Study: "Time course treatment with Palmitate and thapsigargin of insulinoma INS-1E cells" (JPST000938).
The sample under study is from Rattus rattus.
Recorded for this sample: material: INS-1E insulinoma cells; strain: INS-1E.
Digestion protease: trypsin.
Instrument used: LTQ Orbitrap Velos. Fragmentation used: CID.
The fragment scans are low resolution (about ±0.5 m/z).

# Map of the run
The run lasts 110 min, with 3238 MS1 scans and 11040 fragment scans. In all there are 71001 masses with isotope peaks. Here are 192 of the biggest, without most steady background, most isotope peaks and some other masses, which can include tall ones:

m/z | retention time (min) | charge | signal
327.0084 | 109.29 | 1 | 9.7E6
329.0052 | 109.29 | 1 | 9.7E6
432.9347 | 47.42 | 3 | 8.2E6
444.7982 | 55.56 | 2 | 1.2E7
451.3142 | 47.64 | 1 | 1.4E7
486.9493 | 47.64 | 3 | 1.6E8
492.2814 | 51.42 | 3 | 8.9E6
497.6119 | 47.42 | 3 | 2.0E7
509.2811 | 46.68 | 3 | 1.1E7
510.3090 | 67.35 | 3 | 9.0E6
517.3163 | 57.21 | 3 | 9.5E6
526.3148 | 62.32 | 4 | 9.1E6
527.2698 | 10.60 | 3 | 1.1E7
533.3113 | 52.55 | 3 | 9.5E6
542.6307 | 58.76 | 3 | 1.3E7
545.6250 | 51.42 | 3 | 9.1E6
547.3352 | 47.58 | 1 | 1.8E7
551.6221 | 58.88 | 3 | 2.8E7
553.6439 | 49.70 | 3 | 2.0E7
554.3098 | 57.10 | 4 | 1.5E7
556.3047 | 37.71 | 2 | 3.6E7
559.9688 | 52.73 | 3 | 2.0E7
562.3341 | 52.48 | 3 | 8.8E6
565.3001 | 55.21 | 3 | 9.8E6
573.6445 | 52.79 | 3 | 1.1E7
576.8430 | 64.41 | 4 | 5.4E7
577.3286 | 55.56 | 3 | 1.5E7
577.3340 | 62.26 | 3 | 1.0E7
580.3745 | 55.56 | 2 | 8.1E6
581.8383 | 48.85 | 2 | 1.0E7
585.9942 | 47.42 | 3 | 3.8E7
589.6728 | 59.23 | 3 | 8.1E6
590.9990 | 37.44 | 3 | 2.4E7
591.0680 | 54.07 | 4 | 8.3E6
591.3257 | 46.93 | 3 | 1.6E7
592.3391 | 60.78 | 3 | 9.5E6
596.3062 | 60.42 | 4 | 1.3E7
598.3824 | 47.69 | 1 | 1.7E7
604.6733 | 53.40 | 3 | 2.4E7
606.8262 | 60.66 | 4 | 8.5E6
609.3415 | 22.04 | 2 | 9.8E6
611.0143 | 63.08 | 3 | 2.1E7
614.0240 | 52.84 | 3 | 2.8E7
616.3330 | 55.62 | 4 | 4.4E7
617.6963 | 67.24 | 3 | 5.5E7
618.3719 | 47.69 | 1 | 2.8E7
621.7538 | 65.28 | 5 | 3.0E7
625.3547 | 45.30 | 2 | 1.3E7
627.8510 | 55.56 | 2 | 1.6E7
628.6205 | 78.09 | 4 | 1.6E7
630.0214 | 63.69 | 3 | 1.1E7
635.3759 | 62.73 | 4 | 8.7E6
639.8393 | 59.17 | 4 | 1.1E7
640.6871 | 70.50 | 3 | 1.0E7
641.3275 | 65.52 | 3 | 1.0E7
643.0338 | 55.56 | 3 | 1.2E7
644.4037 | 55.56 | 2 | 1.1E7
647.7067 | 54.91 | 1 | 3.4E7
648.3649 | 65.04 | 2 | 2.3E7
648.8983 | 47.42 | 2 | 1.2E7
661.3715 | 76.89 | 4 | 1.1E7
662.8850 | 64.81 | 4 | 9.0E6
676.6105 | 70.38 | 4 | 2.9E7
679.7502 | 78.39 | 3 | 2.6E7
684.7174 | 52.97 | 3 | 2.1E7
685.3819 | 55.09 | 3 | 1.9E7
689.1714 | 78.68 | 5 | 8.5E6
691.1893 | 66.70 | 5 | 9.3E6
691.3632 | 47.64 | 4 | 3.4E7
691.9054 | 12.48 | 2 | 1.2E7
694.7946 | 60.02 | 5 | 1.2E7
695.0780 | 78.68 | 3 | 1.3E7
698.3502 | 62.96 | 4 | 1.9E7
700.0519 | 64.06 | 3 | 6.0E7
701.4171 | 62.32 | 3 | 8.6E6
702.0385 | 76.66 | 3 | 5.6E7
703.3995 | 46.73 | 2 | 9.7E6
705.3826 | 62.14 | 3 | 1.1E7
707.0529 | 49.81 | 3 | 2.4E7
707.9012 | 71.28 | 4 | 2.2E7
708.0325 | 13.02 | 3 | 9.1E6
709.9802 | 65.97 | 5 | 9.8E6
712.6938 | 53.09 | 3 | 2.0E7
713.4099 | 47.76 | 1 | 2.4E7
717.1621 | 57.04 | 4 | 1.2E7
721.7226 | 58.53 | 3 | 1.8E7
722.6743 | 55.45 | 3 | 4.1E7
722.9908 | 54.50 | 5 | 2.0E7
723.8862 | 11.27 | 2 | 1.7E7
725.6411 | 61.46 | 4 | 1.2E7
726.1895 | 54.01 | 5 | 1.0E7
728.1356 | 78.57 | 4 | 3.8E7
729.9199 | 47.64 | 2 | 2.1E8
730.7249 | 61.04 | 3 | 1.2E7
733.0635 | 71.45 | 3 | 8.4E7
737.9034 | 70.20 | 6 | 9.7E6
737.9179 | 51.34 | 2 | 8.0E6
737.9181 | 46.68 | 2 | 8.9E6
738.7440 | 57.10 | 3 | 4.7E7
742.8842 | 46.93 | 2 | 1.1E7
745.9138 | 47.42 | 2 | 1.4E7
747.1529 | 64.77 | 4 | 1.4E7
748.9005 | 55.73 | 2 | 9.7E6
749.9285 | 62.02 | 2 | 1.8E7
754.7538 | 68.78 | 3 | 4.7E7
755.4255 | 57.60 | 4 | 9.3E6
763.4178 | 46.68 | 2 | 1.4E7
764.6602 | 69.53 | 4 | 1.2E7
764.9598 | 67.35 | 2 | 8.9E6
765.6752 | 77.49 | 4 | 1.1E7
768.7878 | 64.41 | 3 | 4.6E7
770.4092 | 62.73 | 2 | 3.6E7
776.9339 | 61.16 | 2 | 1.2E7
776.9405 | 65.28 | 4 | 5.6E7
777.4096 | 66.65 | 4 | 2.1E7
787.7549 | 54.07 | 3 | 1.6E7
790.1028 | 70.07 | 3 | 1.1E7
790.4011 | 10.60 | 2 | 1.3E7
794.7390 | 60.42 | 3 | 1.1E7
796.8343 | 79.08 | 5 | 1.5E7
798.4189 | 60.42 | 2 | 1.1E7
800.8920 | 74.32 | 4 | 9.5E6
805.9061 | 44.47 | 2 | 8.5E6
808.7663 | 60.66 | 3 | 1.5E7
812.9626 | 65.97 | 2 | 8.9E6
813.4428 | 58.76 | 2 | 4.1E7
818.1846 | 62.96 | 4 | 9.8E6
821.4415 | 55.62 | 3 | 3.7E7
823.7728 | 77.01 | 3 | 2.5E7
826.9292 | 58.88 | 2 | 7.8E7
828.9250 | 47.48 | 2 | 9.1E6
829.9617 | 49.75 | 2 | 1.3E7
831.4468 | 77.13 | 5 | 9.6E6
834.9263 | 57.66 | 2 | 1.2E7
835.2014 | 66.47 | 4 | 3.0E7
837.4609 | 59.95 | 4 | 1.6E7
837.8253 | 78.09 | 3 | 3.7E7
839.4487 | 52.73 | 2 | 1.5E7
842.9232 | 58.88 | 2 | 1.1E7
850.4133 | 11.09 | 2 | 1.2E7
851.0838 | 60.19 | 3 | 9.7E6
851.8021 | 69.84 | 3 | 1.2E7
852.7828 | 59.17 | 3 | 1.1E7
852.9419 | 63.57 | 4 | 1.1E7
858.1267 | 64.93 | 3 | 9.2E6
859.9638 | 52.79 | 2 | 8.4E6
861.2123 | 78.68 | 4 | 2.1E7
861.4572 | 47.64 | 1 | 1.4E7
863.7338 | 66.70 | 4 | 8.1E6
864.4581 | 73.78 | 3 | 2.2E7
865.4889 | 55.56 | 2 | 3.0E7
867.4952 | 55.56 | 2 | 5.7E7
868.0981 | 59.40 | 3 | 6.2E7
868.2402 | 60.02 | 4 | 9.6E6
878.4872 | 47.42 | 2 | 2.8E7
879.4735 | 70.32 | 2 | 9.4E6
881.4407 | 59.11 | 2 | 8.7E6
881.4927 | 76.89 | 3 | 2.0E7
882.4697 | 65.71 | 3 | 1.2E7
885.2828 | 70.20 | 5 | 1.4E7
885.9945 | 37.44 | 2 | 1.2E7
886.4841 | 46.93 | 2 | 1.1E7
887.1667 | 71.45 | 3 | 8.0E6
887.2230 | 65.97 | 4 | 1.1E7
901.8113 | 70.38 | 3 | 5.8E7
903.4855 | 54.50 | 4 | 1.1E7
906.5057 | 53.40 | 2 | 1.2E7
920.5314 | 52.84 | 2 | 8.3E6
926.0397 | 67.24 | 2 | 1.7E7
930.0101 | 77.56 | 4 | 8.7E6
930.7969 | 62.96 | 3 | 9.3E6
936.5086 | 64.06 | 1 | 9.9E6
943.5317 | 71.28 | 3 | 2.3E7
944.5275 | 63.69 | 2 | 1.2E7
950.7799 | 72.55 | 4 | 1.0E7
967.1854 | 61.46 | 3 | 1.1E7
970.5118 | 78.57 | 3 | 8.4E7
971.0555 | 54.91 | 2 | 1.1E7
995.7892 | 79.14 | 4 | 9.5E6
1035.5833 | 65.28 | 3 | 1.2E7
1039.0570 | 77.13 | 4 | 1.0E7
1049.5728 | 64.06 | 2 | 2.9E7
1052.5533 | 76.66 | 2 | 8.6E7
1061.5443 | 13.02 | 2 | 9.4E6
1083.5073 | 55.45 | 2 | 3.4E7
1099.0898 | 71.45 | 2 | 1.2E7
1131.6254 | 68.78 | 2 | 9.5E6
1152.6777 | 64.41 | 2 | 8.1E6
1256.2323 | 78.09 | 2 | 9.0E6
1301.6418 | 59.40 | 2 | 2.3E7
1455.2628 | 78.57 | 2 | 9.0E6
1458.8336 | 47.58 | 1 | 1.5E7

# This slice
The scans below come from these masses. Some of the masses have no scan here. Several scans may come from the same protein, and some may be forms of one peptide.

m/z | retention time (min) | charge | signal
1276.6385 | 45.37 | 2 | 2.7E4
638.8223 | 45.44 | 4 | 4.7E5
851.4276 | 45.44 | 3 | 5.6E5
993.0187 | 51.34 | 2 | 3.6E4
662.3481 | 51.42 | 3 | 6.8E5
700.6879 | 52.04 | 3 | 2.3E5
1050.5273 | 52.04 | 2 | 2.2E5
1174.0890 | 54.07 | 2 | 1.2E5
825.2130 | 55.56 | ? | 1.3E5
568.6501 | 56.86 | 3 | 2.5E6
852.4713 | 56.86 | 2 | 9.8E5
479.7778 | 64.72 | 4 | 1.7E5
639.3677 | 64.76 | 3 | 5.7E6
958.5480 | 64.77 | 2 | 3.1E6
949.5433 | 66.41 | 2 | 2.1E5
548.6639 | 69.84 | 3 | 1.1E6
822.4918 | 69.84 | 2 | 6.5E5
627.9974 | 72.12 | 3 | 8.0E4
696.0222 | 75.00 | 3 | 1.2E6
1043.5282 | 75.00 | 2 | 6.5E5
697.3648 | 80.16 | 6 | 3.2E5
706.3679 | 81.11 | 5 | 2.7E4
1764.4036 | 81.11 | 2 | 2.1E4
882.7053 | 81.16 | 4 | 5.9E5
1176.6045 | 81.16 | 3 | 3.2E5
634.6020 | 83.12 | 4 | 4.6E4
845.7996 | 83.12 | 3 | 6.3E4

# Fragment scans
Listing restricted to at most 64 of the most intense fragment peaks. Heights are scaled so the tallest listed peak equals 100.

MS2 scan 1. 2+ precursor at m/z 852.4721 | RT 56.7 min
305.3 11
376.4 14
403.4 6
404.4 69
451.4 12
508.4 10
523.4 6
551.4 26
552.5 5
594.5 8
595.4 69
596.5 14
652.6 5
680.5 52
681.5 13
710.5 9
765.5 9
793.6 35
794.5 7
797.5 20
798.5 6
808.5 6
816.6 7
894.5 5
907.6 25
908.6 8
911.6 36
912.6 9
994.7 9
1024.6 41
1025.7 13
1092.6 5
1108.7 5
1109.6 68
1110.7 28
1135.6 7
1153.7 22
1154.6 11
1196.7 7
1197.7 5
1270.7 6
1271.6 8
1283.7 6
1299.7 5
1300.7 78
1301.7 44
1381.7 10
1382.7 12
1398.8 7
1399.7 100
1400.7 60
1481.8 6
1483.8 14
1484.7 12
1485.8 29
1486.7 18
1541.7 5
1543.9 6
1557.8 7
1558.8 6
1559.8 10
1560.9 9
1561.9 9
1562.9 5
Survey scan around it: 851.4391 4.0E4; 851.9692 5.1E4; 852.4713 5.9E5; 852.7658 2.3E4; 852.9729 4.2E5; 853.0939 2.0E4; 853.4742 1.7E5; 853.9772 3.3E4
ID: [+304.2054]-VFELNSDSGK[+304.2054]
Probability correct: 0.99
Annotated peaks:
y1 451.4
y2 508.4
y3 595.4
y4 710.5
y5 797.5
y6 911.6
y7 1024.6
y8 1153.7
y9 1300.7
b1 404.4
b2 551.4
b3 680.5
b4 793.6
b5 907.6
b6 994.7
b7 1109.6
b8 1196.7
y6-NH3 894.5
y8-H2O 1135.6
y9-NH3 1283.7
b7-NH3 1092.6
a1 376.4
a2 523.4
a3 652.6
a4 765.5
b2 isotope 552.5
y3 isotope 596.5
b3 isotope 681.5
b4 isotope 794.5
y5 isotope 798.5
b5 isotope 908.6
y6 isotope 912.6
y7 isotope 1025.7
b7 isotope 1110.7
y8 isotope 1154.6
b8 isotope 1197.7
y9 isotope 1301.7

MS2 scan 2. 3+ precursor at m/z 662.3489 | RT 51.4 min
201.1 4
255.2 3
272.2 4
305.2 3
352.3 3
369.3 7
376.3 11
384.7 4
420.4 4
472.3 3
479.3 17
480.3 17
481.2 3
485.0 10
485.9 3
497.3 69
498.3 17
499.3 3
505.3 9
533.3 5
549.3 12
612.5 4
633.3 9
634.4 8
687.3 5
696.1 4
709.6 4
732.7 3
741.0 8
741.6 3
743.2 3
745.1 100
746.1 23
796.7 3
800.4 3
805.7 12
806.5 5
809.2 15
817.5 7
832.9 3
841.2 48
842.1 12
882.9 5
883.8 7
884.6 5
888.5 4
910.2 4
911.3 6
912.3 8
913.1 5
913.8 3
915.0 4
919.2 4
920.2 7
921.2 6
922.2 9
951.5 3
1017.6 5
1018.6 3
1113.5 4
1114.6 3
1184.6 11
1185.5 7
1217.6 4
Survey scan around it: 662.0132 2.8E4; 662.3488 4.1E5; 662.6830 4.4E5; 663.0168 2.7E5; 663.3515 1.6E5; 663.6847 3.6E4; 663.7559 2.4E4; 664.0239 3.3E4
ID: [+304.2054]-AEQLAAEAERDQPPR
Probability correct: 0.99
Annotated peaks:
y2 272.2
y3 369.3
y4 497.3
y5 612.5
y8^2 485.0
y9^2 549.3
y13^2 741.0
y14^2 805.7
b1 376.3
b2 505.3
b3 633.3
b5 817.5
b6 888.5
b7 1017.6
b9 1217.6
b11^2 745.1
b12^2 809.2
y2-NH3 255.2
y4-H2O 479.3
y4-NH3 480.3
y8-NH3 951.5
y4-NH3 isotope 481.2
y4 isotope 498.3
b7 isotope 1018.6

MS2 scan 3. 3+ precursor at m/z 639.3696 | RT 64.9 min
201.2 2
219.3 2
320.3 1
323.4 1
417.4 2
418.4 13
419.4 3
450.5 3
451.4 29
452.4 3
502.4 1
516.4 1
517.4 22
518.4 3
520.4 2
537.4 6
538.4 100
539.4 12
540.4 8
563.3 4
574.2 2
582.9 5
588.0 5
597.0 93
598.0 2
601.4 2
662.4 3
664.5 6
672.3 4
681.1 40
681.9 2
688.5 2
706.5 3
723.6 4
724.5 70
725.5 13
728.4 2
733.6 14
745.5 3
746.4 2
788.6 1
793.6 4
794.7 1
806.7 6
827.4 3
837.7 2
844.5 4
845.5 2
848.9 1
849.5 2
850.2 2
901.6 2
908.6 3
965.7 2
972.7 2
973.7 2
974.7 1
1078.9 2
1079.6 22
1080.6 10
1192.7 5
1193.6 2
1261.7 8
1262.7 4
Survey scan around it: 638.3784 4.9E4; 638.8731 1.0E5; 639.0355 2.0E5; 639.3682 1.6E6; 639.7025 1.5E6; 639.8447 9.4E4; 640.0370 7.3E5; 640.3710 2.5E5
ID: [+304.2054]-IVFEDGNISVSK[+304.2054]
Probability correct: 0.99
Annotated peaks:
y1 451.4
y2 538.4
y4 724.5
b1 418.4
b2 517.4
b3 664.5
b4 793.6
b5 908.6
b6 965.7
b7 1079.6
b8 1192.7
b8^2 597.0
b11^2 733.6
y4-H2O 706.5
b8-H2O^2 588.0
b9-H2O 1261.7
b10-H2O^2 681.1
y1 isotope 452.4
b2 isotope 518.4
y2 isotope 539.4
y4 isotope 725.5
b4 isotope 794.7
b7 isotope 1080.6
b8 isotope 1193.6
b9-H2O isotope 1262.7

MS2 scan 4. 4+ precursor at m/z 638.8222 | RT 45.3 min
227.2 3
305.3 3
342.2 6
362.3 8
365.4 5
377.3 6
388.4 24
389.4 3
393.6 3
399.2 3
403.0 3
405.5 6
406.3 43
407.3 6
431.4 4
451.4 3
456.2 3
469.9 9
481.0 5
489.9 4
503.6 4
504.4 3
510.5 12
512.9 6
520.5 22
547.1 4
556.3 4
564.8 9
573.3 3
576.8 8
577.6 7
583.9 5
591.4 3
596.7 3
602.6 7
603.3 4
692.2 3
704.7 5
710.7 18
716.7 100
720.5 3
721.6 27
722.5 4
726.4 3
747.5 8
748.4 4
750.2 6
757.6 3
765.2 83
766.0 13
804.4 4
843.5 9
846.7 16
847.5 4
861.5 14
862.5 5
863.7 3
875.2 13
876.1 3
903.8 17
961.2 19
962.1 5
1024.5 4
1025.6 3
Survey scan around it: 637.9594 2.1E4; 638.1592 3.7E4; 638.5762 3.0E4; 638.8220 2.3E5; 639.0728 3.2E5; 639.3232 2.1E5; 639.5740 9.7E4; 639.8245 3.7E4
ID: [+304.2054]-TPEDGGYSC[+57.0215]EITEK[+304.2054]TTR
Probability correct: 0.99
Annotated peaks:
y3 377.3
y5^2 469.9
y6^2 520.5
y7^2 576.8
y9^2 721.6
y10^2 765.2
y10^3 510.5
y11^2 846.7
y11^3 564.8
y12^2 875.2
y13^2 903.8
y14^2 961.2
y16^3 716.7
b1 406.3
b4 747.5
b5 804.4
b6 861.5
b7 1024.5
b6-H2O 843.5
y16-H2O^3 or y16-NH3^3 710.7
b1 isotope 407.3
b6 isotope 862.5

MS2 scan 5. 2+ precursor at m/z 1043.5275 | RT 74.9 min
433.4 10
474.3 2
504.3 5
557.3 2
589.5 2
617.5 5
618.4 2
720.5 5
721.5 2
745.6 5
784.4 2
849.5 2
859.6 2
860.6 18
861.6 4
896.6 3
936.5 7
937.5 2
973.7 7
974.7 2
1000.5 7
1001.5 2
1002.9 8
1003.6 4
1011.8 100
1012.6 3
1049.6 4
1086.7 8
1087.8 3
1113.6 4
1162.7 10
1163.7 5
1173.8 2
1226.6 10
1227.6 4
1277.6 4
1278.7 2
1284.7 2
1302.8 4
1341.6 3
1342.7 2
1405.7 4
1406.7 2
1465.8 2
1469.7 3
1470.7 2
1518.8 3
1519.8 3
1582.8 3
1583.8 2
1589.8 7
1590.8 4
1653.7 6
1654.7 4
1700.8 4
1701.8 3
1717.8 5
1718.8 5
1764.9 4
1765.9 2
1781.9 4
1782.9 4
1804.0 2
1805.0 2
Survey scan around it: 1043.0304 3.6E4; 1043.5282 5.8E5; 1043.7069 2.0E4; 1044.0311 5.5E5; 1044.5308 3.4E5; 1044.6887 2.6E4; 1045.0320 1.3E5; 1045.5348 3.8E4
ID: [+304.2054]-QALQDLLSEYM[+15.9949]GNAGR
Probability correct: 0.99
Annotated peaks:
y5 474.3
y7 784.4
y9 1000.5
y10 1113.6
y10^2 557.3
y11 1226.6
y12 1341.6
y13 1469.7
y14 1582.8
y15 1653.7
b1 433.4
b2 504.3
b3 617.5
b4 745.6
b5 860.6
b6 973.7
b7 1086.7
b8 1173.8
b9 1302.8
b10 1465.8
a3 589.5
b3 isotope 618.4
b5 isotope 861.6
b6 isotope 974.7
y9 isotope 1001.5
b7 isotope 1087.8
y11 isotope 1227.6
y12 isotope 1342.7
y13 isotope 1470.7
y14 isotope 1583.8
y15 isotope 1654.7

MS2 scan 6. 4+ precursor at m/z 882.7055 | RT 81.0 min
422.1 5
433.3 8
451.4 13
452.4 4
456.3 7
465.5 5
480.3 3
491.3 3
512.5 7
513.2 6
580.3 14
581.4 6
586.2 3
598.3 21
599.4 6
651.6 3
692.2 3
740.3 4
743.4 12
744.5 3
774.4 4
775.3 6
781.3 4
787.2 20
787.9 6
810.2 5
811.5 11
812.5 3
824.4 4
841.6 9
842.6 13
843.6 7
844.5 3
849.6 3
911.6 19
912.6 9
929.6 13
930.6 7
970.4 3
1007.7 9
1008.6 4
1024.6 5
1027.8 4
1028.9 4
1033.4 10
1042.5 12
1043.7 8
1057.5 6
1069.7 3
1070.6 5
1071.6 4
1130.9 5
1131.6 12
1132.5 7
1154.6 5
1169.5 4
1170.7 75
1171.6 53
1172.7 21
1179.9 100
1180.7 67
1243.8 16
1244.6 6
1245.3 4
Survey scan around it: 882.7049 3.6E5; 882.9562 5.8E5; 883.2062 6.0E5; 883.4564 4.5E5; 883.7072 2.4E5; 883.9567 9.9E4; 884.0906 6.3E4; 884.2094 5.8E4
ID: [+304.2054]-QFYVSIQPPVGELM[+15.9949]APVFM[+15.9949]SENEFK[+304.2054]
Probability correct: 0.99
Annotated peaks:
y1 451.4
y2 598.3
y4 841.6
y6 1057.5
y15^2 1033.4
y18^2 1179.9
y19^2 1243.8
b1 433.3
b2 580.3
b3 743.4
b4 842.6
b5 929.6
b6 1042.5
b7 1170.7
b5-H2O 911.6
y1 isotope 452.4
y2 isotope 599.4
b3 isotope 744.5
b4 isotope 843.6
b5 isotope 930.6
b6 isotope 1043.7
b7 isotope 1171.6

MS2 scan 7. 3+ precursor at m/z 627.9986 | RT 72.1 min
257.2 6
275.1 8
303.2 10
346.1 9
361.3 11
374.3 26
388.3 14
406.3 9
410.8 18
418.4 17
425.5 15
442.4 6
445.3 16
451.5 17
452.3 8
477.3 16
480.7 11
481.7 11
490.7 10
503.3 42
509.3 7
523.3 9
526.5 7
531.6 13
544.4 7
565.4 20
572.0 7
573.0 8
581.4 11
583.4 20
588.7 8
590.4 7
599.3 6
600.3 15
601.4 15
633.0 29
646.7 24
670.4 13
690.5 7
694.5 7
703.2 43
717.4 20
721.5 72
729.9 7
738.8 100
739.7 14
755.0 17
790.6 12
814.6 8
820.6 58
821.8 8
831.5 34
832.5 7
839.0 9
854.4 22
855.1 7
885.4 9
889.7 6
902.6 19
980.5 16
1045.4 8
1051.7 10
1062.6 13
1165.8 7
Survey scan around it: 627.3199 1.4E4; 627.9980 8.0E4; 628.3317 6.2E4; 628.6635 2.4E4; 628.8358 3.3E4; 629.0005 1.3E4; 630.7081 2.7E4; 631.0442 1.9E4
ID: [+304.2054]-LFGVVC[+57.0215]ANVDEAQR
Probability correct: 0.99
Annotated peaks:
y2 303.2
y3 374.3
y4 503.3
y6 717.4
y7 831.5
y8 902.6
y9 1062.6
y10^2 581.4
b1 418.4
b2 565.4
b4 721.5
b5 820.6
b6 980.5
b7 1051.7
b7^2 526.5
b8 1165.8
b8^2 583.4
b9^2 633.0
b10^2 690.5
b11^2 755.0
b12^2 790.6
b13^2 854.4
y5-H2O 600.3
y9-NH3 1045.4
b5 isotope 821.8
y7 isotope 832.5

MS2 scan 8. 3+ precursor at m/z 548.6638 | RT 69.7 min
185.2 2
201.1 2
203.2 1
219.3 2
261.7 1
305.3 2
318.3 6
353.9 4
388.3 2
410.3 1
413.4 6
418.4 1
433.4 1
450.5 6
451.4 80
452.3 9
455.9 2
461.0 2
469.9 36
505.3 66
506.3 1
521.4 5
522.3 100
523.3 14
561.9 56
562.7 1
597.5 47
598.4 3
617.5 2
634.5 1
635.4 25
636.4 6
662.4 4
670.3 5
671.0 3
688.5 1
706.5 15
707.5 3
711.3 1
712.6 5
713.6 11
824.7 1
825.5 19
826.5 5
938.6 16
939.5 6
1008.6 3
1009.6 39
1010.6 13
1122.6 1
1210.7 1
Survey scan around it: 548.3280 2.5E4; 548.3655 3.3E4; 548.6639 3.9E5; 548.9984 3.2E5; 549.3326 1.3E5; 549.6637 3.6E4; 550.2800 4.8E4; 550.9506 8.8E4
ID: [+304.2054]-LDEYIAIAK[+304.2054]
Probability correct: 0.99
Annotated peaks:
y1 451.4
y2 522.3
y3 635.4
y3^2 318.3
y4 706.5
y4^2 353.9
b3 662.4
b4 825.5
b4^2 413.4
b5 938.6
b5^2 469.9
b6 1009.6
b7 1122.6
b7^2 561.9
b8^2 597.5
b5-H2O^2 461.0
a2 or b6^2 505.3
y1 isotope 452.3
y2 isotope 523.3
y3 isotope 636.4
y4 isotope 707.5
b4 isotope 826.5
b5 isotope 939.5
b6 isotope 1010.6

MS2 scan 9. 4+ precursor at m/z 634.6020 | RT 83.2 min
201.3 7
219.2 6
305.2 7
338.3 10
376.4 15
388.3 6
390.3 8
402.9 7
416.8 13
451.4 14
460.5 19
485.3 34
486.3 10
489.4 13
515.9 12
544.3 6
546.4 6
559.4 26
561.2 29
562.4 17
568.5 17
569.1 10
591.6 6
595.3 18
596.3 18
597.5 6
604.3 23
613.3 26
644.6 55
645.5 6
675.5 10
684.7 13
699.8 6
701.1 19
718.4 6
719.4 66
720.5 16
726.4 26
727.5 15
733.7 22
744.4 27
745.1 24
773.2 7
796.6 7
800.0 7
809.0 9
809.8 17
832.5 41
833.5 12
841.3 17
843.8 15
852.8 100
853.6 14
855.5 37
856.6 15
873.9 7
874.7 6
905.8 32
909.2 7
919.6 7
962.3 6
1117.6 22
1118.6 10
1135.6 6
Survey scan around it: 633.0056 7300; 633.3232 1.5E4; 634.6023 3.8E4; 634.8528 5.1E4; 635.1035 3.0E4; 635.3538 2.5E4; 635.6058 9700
ID: [+304.2054]-ALDDISESIK[+304.2054]ELQFYR
Probability correct: 0.99
Annotated peaks:
y2 338.3
y3 485.3
y4 613.3
y5 726.4
y6 855.5
y7^2 644.6
y8^2 701.1
y9^2 744.4
y10^2 809.0
y11^2 852.8
y12^2 909.2
b2 489.4
b3 604.3
b4 719.4
b5 832.5
b6 919.6
b6^2 460.5
b8 1135.6
b8^2 568.5
b10^2 841.3
b11^2 905.8
b12^2 962.3
y4-H2O 595.3
y4-NH3 596.3
y10-H2O^2 800.0
b8-H2O 1117.6
b8-H2O^2 559.4
y3 isotope 486.3
y4-NH3 isotope 597.5
b4 isotope 720.5
y5 isotope 727.5
b5 isotope 833.5
y6 isotope 856.6
b8-H2O isotope 1118.6

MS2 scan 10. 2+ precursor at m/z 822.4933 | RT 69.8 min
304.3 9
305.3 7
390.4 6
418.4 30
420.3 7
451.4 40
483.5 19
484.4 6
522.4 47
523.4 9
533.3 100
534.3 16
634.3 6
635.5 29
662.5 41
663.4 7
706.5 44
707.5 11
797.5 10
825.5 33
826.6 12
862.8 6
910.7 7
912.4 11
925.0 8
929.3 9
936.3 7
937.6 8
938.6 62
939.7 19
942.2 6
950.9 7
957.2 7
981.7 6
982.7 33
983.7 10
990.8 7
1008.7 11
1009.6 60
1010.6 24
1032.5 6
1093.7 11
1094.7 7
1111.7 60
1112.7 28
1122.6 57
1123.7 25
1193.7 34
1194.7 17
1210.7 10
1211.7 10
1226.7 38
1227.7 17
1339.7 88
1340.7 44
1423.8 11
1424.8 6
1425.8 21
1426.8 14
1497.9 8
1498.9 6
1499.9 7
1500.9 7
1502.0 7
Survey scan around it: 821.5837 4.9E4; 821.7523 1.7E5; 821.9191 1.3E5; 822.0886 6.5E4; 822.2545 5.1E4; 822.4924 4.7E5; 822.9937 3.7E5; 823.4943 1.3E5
Same neutral mass as scan 8, at another charge and at about the same time. Recurring here: that scan's b4, b5, b6, b7, y1, y2, y3 and y4.
ID: [+304.2054]-LDEYIAIAK[+304.2054]
Probability correct: 0.99
Annotated peaks:
y1 451.4
y2 522.4
y3 635.5
y4 706.5
y6 982.7
y7 1111.7
y8 1226.7
b1 418.4
b2 533.3
b3 662.5
b4 825.5
b5 938.6
b6 1009.6
b7 1122.6
b8 1193.7
y7-H2O 1093.7
a1 390.4
a3 634.3
a4 797.5
a5 910.7
y2 isotope 523.4
b2 isotope 534.3
b3 isotope 663.4
y4 isotope 707.5
b4 isotope 826.6
b5 isotope 939.7
y6 isotope 983.7
b6 isotope 1010.6
y7 isotope 1112.7
b7 isotope 1123.7
b8 isotope 1194.7
y8 isotope 1227.7

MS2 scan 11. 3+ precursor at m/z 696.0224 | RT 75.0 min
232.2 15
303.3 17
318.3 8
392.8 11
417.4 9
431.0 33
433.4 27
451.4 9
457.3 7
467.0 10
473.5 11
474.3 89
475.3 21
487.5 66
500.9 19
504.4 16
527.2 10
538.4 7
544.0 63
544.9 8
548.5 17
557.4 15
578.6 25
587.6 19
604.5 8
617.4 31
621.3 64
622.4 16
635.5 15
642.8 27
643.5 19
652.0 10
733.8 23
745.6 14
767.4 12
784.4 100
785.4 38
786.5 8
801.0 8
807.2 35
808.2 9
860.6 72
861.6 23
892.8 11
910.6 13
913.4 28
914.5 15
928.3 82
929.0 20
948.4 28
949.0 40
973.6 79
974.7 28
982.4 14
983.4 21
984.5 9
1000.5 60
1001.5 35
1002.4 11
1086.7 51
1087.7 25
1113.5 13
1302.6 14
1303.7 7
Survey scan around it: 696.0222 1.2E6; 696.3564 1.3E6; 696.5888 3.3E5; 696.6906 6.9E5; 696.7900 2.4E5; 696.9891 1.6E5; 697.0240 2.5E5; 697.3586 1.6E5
The same neutral mass as scan 5, in a different charge state and at about the same time. Shared peaks include scan 5's b5, b6, b7, y5, y7, y9, y10 and y10^2.
ID: [+304.2054]-QALQDLLSEYM[+15.9949]GNAGR
Probability correct: 0.99
Annotated peaks:
y2 232.2
y3 303.3
y4 417.4
y5 474.3
y6 621.3
y7 784.4
y7^2 392.8
y8 913.4
y9 1000.5
y9^2 500.9
y10 1113.5
y10^2 557.4
b1 433.4
b2 504.4
b3 617.4
b4 745.6
b5 860.6
b5^2 431.0
b6 973.6
b7 1086.7
b7^2 544.0
b8^2 587.6
b9^2 652.0
b10^2 733.8
b11^2 807.2
b13^2 892.8
b14^2 928.3
y7-NH3 767.4
y9-NH3 983.4
y10-H2O^2 548.5
b8-H2O^2 578.6
y5 isotope 475.3
y6 isotope 622.4
y7 isotope 785.4
b5 isotope 861.6
y8 isotope 914.5
b6 isotope 974.7
y9-NH3 isotope 984.5
y9 isotope 1001.5
b7 isotope 1087.7

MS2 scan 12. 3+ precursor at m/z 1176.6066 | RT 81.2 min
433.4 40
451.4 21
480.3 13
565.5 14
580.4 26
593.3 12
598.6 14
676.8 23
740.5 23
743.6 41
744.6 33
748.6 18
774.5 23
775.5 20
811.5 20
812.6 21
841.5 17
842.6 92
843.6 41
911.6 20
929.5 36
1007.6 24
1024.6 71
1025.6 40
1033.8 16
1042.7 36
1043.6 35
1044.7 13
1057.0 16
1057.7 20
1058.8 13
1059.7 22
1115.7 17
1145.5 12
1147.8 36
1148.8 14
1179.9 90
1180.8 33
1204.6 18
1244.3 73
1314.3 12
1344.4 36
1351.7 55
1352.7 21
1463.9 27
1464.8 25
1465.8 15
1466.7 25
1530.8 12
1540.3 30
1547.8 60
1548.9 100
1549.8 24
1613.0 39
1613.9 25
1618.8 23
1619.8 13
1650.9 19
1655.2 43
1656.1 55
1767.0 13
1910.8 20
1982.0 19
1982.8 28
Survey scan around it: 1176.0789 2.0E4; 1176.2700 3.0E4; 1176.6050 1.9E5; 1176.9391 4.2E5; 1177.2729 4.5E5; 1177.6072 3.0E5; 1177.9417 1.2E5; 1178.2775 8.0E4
The same neutral mass as scan 6, in a different charge state and at about the same time. Recurring here: that scan's b4, b5, b6, y1, y2, y4, y6 and y18^2.
ID: [+304.2054]-QFYVSIQPPVGELM[+15.9949]APVFM[+15.9949]SENEFK[+304.2054]
Probability correct: 0.99
Annotated peaks:
y1 451.4
y2 598.6
y4 841.5
y6 1057.7
y7 1204.6
y8 1351.7
y10 1547.8
y10^2 774.5
y11 1618.8
y18^2 1179.9
b1 433.4
b2 580.4
b3 743.6
b4 842.6
b5 929.5
b6 1042.7
b10 1463.9
b21^2 1344.4
b5-H2O 911.6
b4 isotope 843.6
y6 isotope 1058.8
y8 isotope 1352.7
b10 isotope 1464.8
y11 isotope 1619.8

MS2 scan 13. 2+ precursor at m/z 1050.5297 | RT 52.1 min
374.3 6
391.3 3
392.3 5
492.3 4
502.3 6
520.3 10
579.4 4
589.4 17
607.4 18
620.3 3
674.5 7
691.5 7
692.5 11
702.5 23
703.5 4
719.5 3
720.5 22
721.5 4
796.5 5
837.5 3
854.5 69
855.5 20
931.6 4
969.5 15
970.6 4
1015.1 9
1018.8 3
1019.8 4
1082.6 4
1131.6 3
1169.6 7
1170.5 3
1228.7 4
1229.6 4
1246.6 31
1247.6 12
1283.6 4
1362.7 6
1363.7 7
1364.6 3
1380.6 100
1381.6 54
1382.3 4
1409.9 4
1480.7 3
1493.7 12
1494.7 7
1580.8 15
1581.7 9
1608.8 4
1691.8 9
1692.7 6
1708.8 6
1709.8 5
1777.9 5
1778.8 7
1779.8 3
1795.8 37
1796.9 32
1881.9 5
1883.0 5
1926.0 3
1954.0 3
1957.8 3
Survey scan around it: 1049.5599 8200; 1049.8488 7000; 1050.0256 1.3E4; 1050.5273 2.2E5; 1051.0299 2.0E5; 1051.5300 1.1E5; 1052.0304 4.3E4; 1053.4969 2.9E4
ID: [+304.2054]-SQSLPNSLDYAQTSER
Probability correct: 0.99
Annotated peaks:
y3 391.3
y5 620.3
y6 691.5
y7 854.5
y8 969.5
y9 1082.6
y10 1169.6
y11 1283.6
y12 1380.6
y13 1493.7
y14 1580.8
y15 1708.8
b1 392.3
b2 520.3
b3 607.4
b4 720.5
b6 931.6
b8 1131.6
b9 1246.6
b10 1409.9
b11 1480.7
b12 1608.8
b15 1926.0
y3-NH3 374.3
y12-H2O 1362.7
y12-NH3 1363.7
b2-H2O 502.3
b3-H2O 589.4
b4-H2O 702.5
b9-H2O 1228.7
b9-NH3 1229.6
b14-H2O 1778.8
a3 579.4
a4 692.5
y15-NH3 or b13-H2O 1691.8
b4 isotope 721.5
y7 isotope 855.5
y8 isotope 970.6
y10 isotope 1170.5
b9 isotope 1247.6
y12-NH3 isotope 1364.6
y12 isotope 1381.6
y13 isotope 1494.7
y14 isotope 1581.7

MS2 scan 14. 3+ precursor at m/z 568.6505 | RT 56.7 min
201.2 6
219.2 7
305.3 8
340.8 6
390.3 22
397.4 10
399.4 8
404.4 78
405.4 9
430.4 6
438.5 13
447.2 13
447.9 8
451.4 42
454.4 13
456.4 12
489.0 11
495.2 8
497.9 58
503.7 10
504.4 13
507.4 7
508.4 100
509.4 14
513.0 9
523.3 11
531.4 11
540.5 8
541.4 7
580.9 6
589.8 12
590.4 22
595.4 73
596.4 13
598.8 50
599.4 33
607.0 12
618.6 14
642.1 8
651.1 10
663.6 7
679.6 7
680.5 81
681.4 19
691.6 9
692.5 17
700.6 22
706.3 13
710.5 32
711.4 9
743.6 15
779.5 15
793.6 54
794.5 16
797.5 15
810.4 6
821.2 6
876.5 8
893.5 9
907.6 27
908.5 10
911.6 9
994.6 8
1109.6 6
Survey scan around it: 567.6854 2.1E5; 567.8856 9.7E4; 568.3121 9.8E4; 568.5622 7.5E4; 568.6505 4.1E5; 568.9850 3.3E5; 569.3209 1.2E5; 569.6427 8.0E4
The same neutral mass as scan 1, at another charge and at about the same time. The peaks in common include that scan's b6, b7, y1, y2, y3, y4, y5 and y6.
ID: [+304.2054]-VFELNSDSGK[+304.2054]
Probability correct: 0.99
Annotated peaks:
y1 451.4
y2 508.4
y3 595.4
y4 710.5
y5 797.5
y5^2 399.4
y6 911.6
y6^2 456.4
y7^2 513.0
y9^2 651.1
b1 404.4
b3 680.5
b3^2 340.8
b4 793.6
b5 907.6
b5^2 454.4
b6 994.6
b6^2 497.9
b7 1109.6
b8^2 598.8
y4-H2O 692.5
y5-H2O 779.5
y5-H2O^2 390.3
y6-H2O 893.5
y9-H2O^2 642.1
b6-H2O^2 489.0
b9-H2O^2 618.6
a2 523.3
b1 isotope 405.4
y2 isotope 509.4
y3 isotope 596.4
b3 isotope 681.4
y4 isotope 711.4
b4 isotope 794.5
b5 isotope 908.5

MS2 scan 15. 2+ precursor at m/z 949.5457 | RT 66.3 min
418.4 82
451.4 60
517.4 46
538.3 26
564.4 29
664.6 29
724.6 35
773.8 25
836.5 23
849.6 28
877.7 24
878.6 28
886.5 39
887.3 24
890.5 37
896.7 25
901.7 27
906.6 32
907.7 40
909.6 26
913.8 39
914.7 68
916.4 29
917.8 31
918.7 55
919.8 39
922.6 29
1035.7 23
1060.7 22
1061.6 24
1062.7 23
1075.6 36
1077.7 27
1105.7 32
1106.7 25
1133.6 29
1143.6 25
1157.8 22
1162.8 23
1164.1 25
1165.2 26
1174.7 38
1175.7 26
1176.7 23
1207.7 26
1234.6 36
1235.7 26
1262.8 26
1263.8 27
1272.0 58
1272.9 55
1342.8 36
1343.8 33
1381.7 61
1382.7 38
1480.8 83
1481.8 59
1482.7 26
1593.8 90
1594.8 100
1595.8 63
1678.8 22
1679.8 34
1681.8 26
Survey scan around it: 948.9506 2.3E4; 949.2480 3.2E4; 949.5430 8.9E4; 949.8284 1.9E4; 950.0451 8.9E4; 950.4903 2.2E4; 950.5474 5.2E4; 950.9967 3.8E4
Against scan 3, the neutral mass is about 18.01 Da lighter. Recurring here: that scan's b1, b2, b3, y1, y2 and y4. Moved by the same mass: that scan's b5 to 890.5, b7 to 1061.6, b8 to 1174.7.
ID: [+304.2054]-IVFED[-18.0106]GNISVSK[+304.2054]
Probability correct: 0.80
Could also be: [+304.2054]-IVFE[-18.0106]DGNISVSK[+304.2054] (0.10)
Localization is not certain.
Annotated peaks for the first candidate:
y1 451.4
y2 538.3
y4 724.6
y8 1105.7
y9 1234.6
y10 1381.7
y11 1480.8
b1 418.4
b2 517.4
b3 664.6
b5 890.5
b7 1061.6
b8 1174.7
b10-H2O 1342.8
y8 isotope 1106.7
b8 isotope 1175.7
y9 isotope 1235.7
b10-H2O isotope 1343.8
y10 isotope 1382.7
y11 isotope 1481.8

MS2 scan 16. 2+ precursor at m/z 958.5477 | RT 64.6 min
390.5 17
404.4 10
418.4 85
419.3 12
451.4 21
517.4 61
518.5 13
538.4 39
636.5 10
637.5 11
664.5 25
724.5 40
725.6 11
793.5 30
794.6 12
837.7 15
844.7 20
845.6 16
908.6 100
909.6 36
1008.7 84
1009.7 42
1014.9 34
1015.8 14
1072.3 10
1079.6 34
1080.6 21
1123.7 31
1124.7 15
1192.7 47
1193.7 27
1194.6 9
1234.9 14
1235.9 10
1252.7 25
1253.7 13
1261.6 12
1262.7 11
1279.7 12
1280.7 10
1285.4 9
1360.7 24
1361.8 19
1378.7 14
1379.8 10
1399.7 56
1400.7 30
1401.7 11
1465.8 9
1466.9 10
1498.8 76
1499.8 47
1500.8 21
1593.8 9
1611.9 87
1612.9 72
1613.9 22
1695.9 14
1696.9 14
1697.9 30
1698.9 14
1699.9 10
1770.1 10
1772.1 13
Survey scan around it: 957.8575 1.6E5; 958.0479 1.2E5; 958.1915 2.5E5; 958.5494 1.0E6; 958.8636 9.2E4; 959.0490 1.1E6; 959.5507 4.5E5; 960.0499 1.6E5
The same neutral mass as scan 3, in a different charge state and at about the same time. The peaks in common include that scan's b3, b4, b5, b7, b8, y1, y2 and y4.
ID: [+304.2054]-IVFEDGNISVSK[+304.2054]
Probability correct: 0.99
Annotated peaks:
y1 451.4
y2 538.4
y3 637.5
y4 724.5
y5 837.7
y7 1008.7
y8 1123.7
y9 1252.7
y10 1399.7
y11 1498.8
b1 418.4
b2 517.4
b3 664.5
b4 793.5
b5 908.6
b7 1079.6
b8 1192.7
b9 1279.7
b10 1378.7
b11 1465.8
b9-H2O 1261.6
b10-H2O 1360.7
a1 390.5
a3 636.5
b1 isotope 419.3
b2 isotope 518.5
y4 isotope 725.6
b4 isotope 794.6
b5 isotope 909.6
y7 isotope 1009.7
b7 isotope 1080.6
y8 isotope 1124.7
b8 isotope 1193.7
y9 isotope 1253.7
b9 isotope 1280.7
b10 isotope 1379.8
y10 isotope 1400.7
b11 isotope 1466.9
y11 isotope 1499.8

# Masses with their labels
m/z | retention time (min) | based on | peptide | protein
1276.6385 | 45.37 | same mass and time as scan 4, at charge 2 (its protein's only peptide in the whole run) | [+304.2054]-TPEDGGYSC[+57.0215]EITEK[+304.2054]TTR | Map1b (rests on one peptide)
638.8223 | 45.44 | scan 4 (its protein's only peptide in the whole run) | [+304.2054]-TPEDGGYSC[+57.0215]EITEK[+304.2054]TTR | Map1b (rests on one peptide)
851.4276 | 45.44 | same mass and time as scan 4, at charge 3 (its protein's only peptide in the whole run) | [+304.2054]-TPEDGGYSC[+57.0215]EITEK[+304.2054]TTR | Map1b (rests on one peptide)
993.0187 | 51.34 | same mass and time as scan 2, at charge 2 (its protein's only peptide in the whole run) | [+304.2054]-AEQLAAEAERDQPPR | Xab2 (rests on one peptide)
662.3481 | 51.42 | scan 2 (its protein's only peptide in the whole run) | [+304.2054]-AEQLAAEAERDQPPR | Xab2 (rests on one peptide)
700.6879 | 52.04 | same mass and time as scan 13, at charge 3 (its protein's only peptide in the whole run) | [+304.2054]-SQSLPNSLDYAQTSER | Rmdn3 (rests on one peptide)
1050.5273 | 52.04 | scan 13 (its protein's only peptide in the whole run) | [+304.2054]-SQSLPNSLDYAQTSER | Rmdn3 (rests on one peptide)
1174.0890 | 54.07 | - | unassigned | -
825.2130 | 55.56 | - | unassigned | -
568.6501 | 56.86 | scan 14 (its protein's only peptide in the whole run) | [+304.2054]-VFELNSDSGK[+304.2054] | Bsdc1 (rests on one peptide)
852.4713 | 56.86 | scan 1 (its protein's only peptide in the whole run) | [+304.2054]-VFELNSDSGK[+304.2054] | Bsdc1 (rests on one peptide)
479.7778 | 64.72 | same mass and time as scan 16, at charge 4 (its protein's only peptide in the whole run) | [+304.2054]-IVFEDGNISVSK[+304.2054] | Crmp1 (rests on one peptide)
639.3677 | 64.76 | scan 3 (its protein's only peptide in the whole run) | [+304.2054]-IVFEDGNISVSK[+304.2054] | Crmp1 (rests on one peptide)
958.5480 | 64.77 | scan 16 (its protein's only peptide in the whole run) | [+304.2054]-IVFEDGNISVSK[+304.2054] | Crmp1 (rests on one peptide)
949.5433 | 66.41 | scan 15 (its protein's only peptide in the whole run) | [+304.2054]-IVFED[-18.0106]GNISVSK[+304.2054] (site uncertain) | Crmp1 (rests on one peptide)
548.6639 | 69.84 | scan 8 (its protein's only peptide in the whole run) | [+304.2054]-LDEYIAIAK[+304.2054] | REST corepressor 1 (Predicted), isoform CRA_b (A6KBP7) (rests on one peptide)
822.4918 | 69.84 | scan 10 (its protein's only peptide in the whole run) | [+304.2054]-LDEYIAIAK[+304.2054] | REST corepressor 1 (Predicted), isoform CRA_b (A6KBP7) (rests on one peptide)
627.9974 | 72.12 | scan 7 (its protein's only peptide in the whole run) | [+304.2054]-LFGVVC[+57.0215]ANVDEAQR | Heatr5a (rests on one peptide)
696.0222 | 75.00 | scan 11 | [+304.2054]-QALQDLLSEYM[+15.9949]GNAGR | Ctnna1
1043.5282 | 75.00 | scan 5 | [+304.2054]-QALQDLLSEYM[+15.9949]GNAGR | Ctnna1
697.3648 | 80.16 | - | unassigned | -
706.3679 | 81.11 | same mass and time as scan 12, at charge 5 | [+304.2054]-QFYVSIQPPVGELM[+15.9949]APVFM[+15.9949]SENEFK[+304.2054] | Ap3b2
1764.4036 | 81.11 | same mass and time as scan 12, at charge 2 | [+304.2054]-QFYVSIQPPVGELM[+15.9949]APVFM[+15.9949]SENEFK[+304.2054] | Ap3b2
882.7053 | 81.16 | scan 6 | [+304.2054]-QFYVSIQPPVGELM[+15.9949]APVFM[+15.9949]SENEFK[+304.2054] | Ap3b2
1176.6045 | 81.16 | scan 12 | [+304.2054]-QFYVSIQPPVGELM[+15.9949]APVFM[+15.9949]SENEFK[+304.2054] | Ap3b2
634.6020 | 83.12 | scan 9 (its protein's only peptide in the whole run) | [+304.2054]-ALDDISESIK[+304.2054]ELQFYR | Rexo2 (rests on one peptide)
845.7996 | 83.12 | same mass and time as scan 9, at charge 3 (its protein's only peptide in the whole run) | [+304.2054]-ALDDISESIK[+304.2054]ELQFYR | Rexo2 (rests on one peptide)